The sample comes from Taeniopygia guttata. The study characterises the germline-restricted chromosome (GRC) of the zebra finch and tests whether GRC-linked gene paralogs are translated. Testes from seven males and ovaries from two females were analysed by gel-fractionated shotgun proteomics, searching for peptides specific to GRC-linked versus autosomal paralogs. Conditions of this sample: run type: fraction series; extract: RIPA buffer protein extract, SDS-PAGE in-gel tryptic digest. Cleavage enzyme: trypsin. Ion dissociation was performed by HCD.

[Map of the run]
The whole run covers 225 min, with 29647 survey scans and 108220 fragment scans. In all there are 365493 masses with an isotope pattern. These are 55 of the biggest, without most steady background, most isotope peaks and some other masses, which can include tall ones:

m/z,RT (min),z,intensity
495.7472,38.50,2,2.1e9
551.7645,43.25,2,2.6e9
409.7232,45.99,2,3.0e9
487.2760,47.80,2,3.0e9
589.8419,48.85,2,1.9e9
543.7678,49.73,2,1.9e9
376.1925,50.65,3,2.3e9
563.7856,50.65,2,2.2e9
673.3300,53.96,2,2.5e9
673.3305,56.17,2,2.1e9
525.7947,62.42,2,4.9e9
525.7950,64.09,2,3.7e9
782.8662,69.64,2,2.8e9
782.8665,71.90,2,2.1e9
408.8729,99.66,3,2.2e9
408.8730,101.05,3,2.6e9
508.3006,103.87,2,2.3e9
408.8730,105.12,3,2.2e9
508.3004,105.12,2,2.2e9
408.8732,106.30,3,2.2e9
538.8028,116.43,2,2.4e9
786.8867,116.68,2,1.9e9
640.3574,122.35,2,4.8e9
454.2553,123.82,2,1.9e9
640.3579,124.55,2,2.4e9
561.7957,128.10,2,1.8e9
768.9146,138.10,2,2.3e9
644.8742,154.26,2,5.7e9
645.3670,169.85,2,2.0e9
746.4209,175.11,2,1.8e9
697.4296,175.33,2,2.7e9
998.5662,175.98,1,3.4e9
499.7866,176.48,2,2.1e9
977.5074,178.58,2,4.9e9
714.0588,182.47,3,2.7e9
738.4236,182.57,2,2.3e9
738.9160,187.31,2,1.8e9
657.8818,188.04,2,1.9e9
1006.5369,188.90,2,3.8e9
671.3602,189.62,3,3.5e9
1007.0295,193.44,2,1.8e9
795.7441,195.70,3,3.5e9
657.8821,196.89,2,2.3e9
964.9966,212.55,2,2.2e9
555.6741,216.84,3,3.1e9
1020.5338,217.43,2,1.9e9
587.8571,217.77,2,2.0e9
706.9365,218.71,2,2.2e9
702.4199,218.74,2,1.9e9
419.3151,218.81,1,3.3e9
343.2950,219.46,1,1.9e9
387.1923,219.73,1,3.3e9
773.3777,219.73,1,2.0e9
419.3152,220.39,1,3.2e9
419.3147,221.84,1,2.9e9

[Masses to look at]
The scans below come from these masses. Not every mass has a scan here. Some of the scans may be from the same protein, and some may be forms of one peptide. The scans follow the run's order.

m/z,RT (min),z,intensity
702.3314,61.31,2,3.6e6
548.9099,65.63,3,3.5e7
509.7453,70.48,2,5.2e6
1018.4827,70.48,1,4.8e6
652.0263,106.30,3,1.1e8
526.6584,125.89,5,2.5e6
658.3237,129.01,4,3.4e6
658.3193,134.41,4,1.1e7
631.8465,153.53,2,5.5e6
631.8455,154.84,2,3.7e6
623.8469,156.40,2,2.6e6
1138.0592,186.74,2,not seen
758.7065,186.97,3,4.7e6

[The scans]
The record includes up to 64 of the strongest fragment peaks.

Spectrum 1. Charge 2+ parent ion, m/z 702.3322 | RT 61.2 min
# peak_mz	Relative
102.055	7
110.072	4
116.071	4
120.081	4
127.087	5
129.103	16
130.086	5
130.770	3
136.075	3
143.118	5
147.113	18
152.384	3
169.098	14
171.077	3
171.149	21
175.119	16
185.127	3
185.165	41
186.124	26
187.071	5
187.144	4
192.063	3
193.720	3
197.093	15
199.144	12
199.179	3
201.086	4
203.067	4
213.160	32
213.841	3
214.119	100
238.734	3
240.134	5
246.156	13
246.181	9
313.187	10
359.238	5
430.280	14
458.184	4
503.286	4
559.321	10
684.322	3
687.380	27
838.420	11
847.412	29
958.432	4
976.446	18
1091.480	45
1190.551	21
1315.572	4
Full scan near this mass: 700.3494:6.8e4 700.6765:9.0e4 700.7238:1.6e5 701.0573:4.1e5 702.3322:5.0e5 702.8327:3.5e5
Annotation: E immonium (102.055), y1 (175.119), internal AL (185.127), a2 (186.124), b2-NH3 (197.093), internal AE (201.086), b2 (214.119), y2 (246.156), b3 (313.187), y3 (359.238), y4 (430.280), y5 (559.321), y7 (687.380), y8 (847.412), y9 (976.446), y10 (1091.480), y11 (1190.551)
Likeliest peptide: VNVDEC[Carbamidomethyl]GAEALAR
Conf.: 0.99
Lower-ranked matches: -

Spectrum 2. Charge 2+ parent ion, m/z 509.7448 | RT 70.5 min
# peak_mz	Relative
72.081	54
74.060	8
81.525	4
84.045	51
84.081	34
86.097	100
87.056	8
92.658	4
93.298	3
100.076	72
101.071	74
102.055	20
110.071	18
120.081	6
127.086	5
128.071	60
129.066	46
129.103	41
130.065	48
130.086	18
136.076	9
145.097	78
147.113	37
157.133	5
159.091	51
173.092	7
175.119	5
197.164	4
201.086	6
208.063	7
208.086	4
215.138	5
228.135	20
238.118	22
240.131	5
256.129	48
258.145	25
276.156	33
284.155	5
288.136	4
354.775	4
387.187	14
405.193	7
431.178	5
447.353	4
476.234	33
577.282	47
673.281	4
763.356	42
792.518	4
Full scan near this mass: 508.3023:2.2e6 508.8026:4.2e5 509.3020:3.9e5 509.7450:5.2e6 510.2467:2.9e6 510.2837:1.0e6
Annotation: V immonium (72.081), T immonium (74.060), E-H2O immonium (84.045), K-NH3 immonium (84.081), N immonium (87.056), E immonium (102.055), y1-H2O (129.103), y1-NH3 (130.086), y1 (147.113), W immonium (159.091), a2 (228.135), b2-H2O (238.118), b2 (256.129), y2-H2O (258.145), y2 (276.156), y3-H2O (387.187), y3 (405.193), internal TAEE (431.178), y4 (476.234), y5 (577.282), y6 (763.356)
Likeliest peptide: [Acetyl]-VNWTAEEK
Conf.: 0.99
Lower-ranked matches: -

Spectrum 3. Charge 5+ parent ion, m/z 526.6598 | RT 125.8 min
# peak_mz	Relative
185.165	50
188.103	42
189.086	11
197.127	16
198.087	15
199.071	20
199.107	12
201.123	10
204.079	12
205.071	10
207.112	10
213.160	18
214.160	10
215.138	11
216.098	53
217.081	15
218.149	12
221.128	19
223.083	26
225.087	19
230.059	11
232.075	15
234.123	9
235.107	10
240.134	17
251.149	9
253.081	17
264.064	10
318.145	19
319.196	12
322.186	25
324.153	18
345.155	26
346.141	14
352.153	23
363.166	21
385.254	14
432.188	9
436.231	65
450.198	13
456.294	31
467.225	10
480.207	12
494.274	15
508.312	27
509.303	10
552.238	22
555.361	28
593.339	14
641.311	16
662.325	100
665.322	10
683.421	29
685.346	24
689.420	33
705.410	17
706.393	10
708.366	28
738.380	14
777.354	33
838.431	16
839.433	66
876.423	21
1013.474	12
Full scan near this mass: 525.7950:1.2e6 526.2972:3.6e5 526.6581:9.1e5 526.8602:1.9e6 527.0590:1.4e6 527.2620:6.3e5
Annotation: y2 (322.186), y3 (436.231), y5 (662.325), y6 (777.354), y7 (876.423), y8 (1013.474)
Likeliest peptide: C[Carbamidomethyl]FAQLSKLHC[Carbamidomethyl]EKLHVDPENFR at M+1
Conf.: 0.60
Lower-ranked matches: C[Carbamidomethyl]FAQ[Deamidated]LSKLHC[Carbamidomethyl]EKLHVDPENFR (0.30)
Either deamidation, or the instrument picked a heavier isotope.

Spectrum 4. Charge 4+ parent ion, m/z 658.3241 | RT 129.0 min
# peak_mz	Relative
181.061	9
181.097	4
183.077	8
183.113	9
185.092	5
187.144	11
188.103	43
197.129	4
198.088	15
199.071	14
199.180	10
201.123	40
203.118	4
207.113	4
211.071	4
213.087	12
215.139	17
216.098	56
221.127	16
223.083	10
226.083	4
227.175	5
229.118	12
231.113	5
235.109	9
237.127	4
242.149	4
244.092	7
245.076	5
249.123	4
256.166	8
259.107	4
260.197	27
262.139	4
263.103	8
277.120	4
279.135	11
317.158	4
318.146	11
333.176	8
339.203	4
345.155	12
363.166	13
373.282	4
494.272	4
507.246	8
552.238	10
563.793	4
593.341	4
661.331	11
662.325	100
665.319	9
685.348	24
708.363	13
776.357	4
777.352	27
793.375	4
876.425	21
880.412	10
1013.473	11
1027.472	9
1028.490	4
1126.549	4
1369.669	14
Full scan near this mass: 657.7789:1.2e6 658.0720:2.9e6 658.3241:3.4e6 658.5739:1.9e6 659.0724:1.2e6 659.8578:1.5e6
Annotation: y8^2 (507.246), y9^2 (563.793), y5 (662.325), y6 (777.352), y7 (876.425), y8 (1013.473), y9 (1126.549)
Likeliest peptide: C[Carbamidomethyl]FAQLSKLHC[Carbamidomethyl]EKLHVDPENFR at M+2
Conf.: 0.65
Lower-ranked matches: C[Carbamidomethyl]FAQ[Deamidated]LSKLHC[Carbamidomethyl]EKLHVDPENFR at M+1 (0.20)
Either deamidation, or the instrument picked a heavier isotope.

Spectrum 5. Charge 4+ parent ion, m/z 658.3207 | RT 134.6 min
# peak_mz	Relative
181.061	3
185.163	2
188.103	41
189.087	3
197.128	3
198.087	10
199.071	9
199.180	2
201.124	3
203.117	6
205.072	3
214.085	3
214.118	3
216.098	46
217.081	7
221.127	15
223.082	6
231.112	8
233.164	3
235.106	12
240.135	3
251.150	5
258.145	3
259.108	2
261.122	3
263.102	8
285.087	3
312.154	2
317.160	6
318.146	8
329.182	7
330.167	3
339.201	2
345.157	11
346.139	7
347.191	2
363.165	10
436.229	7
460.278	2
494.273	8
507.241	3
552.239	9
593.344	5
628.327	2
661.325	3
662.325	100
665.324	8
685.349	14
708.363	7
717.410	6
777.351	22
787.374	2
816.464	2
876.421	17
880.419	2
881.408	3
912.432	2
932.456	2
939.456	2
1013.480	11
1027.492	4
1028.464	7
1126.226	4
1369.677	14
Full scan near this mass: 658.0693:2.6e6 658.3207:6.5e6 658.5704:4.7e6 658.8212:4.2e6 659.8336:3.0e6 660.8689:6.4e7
Annotation: internal VDP (312.154), internal Q[Deamidated]LS (330.167), y3 (436.229), y8^2 (507.241), y5 (662.325), y6 (777.351), y7 (876.421), b8-NH3 (932.456), y8 (1013.480)
Likeliest peptide: C[Carbamidomethyl]FAQ[Deamidated]LSKLHC[Carbamidomethyl]EKLHVDPENFR at M+1
Conf.: 0.80
Lower-ranked matches: C[Carbamidomethyl]FAQLSKLHC[Carbamidomethyl]EKLHVDPENFR at M+2 (0.10)
Either deamidation, or the instrument picked a heavier isotope.

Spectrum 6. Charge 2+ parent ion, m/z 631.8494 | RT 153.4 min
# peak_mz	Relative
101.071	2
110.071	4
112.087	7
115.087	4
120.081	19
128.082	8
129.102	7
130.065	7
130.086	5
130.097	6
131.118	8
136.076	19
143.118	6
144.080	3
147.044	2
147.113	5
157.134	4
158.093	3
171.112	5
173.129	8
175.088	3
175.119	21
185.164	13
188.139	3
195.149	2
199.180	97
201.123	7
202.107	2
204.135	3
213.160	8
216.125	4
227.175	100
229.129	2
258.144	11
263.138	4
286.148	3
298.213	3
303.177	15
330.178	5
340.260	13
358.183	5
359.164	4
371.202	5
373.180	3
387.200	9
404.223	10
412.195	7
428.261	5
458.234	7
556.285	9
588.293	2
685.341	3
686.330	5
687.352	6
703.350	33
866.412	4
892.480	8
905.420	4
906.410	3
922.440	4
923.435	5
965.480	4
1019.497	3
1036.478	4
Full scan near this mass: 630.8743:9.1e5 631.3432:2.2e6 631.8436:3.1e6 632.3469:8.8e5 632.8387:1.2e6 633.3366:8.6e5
Annotation: Q immonium (101.071), R-NH3 immonium (112.087), Y immonium (136.076), internal VA-CO (143.118), y1-NH3 (158.093), internal VA (171.112), y1 (175.119), internal LV-CO (185.164), a2 (199.180), internal LV (213.160), b2 (227.175), y2-NH3 (286.148), y2 (303.177), y3-NH3 (387.200), y3 (404.223), y4-H2O (588.293), y5-H2O (685.341), y5-NH3 (686.330), y5 (703.350), y6 (866.412), y8-NH3 (1019.497)
Likeliest peptide: LLVAYPW[Oxidation]TQR
Conf.: 0.65
Lower-ranked matches: LLVAYP[Oxidation]WTQR (0.05); something unlisted (0.30)
The site of the modification is ambiguous.

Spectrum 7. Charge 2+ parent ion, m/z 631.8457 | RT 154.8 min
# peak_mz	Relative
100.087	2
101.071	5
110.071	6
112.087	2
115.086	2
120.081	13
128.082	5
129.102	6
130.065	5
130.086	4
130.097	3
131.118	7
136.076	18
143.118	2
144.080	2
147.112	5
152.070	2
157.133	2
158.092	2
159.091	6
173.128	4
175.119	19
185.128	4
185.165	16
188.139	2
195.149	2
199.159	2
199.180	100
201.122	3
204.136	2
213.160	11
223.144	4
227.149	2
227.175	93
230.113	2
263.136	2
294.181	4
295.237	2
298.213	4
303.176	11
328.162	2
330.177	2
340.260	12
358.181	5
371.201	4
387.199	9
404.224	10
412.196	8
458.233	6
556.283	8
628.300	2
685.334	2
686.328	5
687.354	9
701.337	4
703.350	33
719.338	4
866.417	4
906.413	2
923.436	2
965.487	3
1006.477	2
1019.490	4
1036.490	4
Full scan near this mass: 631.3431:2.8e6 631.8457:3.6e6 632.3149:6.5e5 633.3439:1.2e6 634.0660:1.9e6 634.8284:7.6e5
Annotation: Q immonium (101.071), R-NH3 immonium (112.087), Y immonium (136.076), y1-NH3 (158.092), W immonium (159.091), y1 (175.119), internal LV-CO (185.165), a2 (199.180), internal LV (213.160), b2 (227.175), internal TQ (230.113), y2 (303.176), y3-NH3 (387.199), y3 (404.224), y5-H2O (685.334), y5-NH3 (686.328), y5 (703.350), y6 (866.417), y8-NH3 (1019.490)
Likeliest peptide: LLVAYPW[Oxidation]TQR
Conf.: 0.65
Lower-ranked matches: LLVAYP[Oxidation]WTQR (0.10); something unlisted (0.25)
The site of the modification is ambiguous.

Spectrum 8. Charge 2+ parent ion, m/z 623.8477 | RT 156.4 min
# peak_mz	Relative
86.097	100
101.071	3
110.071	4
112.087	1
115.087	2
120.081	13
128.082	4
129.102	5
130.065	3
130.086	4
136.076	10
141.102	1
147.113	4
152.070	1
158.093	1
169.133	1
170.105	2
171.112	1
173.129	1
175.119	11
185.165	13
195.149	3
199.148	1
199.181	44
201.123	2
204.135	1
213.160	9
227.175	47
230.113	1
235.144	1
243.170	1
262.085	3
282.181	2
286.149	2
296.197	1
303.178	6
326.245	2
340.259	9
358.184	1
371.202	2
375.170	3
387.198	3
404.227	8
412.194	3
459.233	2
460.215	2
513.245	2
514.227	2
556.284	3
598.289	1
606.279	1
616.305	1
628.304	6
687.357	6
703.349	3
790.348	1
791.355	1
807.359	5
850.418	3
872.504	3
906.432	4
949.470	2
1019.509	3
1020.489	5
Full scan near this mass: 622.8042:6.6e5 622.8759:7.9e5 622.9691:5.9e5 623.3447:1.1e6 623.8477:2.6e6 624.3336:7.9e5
Annotation: L/I immonium (86.097), Q immonium (101.071), R-NH3 immonium (112.087), Y immonium (136.076), y1-NH3 (158.093), internal VA (171.112), y1 (175.119), internal LV-CO (185.165), a2 (199.181), internal LV (213.160), b2 (227.175), internal TQ (230.113), y2-NH3 (286.149), y2 (303.178), b3 (326.245), y3-NH3 (387.198), y3 (404.227), internal PWTQ (513.245), y5 (687.357), y6 (850.418)
Likeliest peptide: LLVAYPWTQR
Conf.: 0.70
Lower-ranked matches: something unlisted (0.30)

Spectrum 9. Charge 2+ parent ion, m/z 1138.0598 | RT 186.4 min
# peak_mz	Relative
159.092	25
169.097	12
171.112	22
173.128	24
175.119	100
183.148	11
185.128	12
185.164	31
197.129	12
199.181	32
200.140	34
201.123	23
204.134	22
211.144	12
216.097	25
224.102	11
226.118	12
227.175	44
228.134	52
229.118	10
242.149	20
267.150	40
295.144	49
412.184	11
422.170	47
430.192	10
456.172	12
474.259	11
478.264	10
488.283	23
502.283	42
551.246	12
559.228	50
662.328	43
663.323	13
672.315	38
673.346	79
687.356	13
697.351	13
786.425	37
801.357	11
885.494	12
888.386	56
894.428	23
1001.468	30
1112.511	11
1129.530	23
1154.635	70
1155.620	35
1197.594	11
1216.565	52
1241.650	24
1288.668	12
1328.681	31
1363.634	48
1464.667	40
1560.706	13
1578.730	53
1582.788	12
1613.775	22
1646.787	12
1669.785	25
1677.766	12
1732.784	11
Annotation: y1 (175.119), a2 (267.150), b2 (295.144), y4 (502.283), y6 (673.346), y7 (786.425), y8 (885.494), y11 (1154.635), y12 (1241.650), y13 (1328.681), y16-CH4SO (1582.788), y16 (1646.787)
Likeliest peptide: FFVSFGNM[Oxidation]SSPTAVLGNPMVR at M+1
Conf.: 0.99
Lower-ranked matches: -

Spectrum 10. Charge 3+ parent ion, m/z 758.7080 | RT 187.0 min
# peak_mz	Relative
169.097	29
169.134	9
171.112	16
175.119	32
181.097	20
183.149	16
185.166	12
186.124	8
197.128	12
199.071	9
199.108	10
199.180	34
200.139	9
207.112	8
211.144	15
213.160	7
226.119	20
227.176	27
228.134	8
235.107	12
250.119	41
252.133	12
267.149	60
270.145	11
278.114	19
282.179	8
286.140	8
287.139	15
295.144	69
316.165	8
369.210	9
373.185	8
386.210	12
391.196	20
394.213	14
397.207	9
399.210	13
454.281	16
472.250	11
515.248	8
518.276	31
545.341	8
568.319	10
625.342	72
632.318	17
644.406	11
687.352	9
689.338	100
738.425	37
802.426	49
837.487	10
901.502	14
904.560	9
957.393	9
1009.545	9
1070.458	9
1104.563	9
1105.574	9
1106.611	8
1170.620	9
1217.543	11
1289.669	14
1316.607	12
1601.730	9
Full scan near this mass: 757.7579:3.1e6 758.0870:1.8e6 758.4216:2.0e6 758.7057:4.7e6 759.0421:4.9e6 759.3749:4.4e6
Annotation: y1 (175.119), internal PTA-H2O (252.133), a2 (267.149), internal PTA (270.145), internal SPT (286.140), b2 (295.144), internal VSFG (391.196), b3 (394.213), y4-CH4SO (454.281), y4 (518.276), y5-CH4SO (568.319), y6-CH4SO (625.342), y5 (632.318), y6 (689.338), y7-CH4SO (738.425), y7 (802.426)
Likeliest peptide: FFVSFGNMSSPTAVLGNPM[Oxidation]VR
Conf.: 0.90
Lower-ranked matches: -

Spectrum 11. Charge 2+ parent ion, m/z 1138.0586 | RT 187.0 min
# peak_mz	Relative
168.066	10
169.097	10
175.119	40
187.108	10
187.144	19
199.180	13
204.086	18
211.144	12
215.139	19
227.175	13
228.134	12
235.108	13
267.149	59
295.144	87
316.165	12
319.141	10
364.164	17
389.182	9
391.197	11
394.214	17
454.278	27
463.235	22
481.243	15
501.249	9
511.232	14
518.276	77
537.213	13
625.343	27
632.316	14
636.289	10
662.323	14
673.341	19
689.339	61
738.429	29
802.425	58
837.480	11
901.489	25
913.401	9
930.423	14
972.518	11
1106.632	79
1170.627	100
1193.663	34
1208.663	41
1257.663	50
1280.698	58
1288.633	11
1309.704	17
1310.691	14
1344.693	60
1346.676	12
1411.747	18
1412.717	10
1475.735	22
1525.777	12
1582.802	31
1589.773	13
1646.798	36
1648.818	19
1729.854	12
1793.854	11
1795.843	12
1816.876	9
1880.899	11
Annotation: internal VS-H2O (169.097), y1 (175.119), internal VS (187.108), internal SF (235.108), a2 (267.149), b2 (295.144), internal FGN (319.141), internal VSFG (391.197), b3 (394.214), y4-CH4SO (454.278), b4-H2O (463.235), b4 (481.243), y4-NH3 (501.249), y4 (518.276), y6-CH4SO (625.343), y5 (632.316), y6 (689.339), y7-CH4SO (738.429), y7 (802.425), y8 (901.489), b8-NH3 (913.401), b8 (930.423), y9 (972.518), y11-CH4SO (1106.632), y11 (1170.627), y12-CH4SO (1193.663), y12 (1257.663), y13-CH4SO (1280.698), y13 (1344.693), y14 (1475.735), y15-CH4SO (1525.777), y16-CH4SO (1582.802), y15 (1589.773), y16 (1646.798), y17 (1793.854), y18 (1880.899)
Likeliest peptide: FFVSFGNMSSPTAVLGNPM[Oxidation]VR at M+1
Conf.: 0.90
Lower-ranked matches: FFVSFGNMSSPTAVLGNP[Oxidation]MVR at M+1 (0.10)
The site of the modification is ambiguous.

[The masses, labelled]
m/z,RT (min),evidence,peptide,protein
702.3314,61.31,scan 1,VNVDEC[Carbamidomethyl]GAEALAR,Hemoglobin subunit beta (B5FX70) (or a close relative)
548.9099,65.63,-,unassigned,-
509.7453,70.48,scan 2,[Acetyl]-VNWTAEEK,Hemoglobin subunit beta (B5FX70) (or a close relative)
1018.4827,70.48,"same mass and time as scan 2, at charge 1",[Acetyl]-VNWTAEEK,Hemoglobin subunit beta (B5FX70) (or a close relative)
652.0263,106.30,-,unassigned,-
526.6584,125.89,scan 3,C[Carbamidomethyl]FAQLSKLHC[Carbamidomethyl]EKLHVDPENFR at M+1 (uncertain),Hemoglobin subunit beta (B5FX70) (or a close relative)
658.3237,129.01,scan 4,C[Carbamidomethyl]FAQLSKLHC[Carbamidomethyl]EKLHVDPENFR at M+2 (uncertain),Hemoglobin subunit beta (B5FX70) (or a close relative)
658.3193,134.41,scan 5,C[Carbamidomethyl]FAQ[Deamidated]LSKLHC[Carbamidomethyl]EKLHVDPENFR at M+1 (uncertain),Hemoglobin subunit beta (B5FX70) (or a close relative)
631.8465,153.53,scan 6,LLVAYPW[Oxidation]TQR (uncertain),"Hemoglobin subunit beta (B5FX70) (or a close relative), if the peptide is right"
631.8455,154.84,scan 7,LLVAYPW[Oxidation]TQR (uncertain),"Hemoglobin subunit beta (B5FX70) (or a close relative), if the peptide is right"
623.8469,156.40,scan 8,LLVAYPWTQR (uncertain),"Hemoglobin subunit beta (B5FX70) (or a close relative), if the peptide is right"
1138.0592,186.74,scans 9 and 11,FFVSFGNM[Oxidation]SSPTAVLGNPMVR at M+1,Hemoglobin subunit beta (B5FX70) (or a close relative)
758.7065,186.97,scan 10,FFVSFGNMSSPTAVLGNPM[Oxidation]VR,Hemoglobin subunit beta (B5FX70) (or a close relative)

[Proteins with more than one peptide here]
- Scans 1, 2, 3, 4, 5, 9, 10 and 11: 4 peptides of Hemoglobin subunit beta (B5FX70). These scans cover residues 2-9, 19-31, 42-62 and 85-105 of its 147 residues. Scans 6, 7 and 8 may belong here too.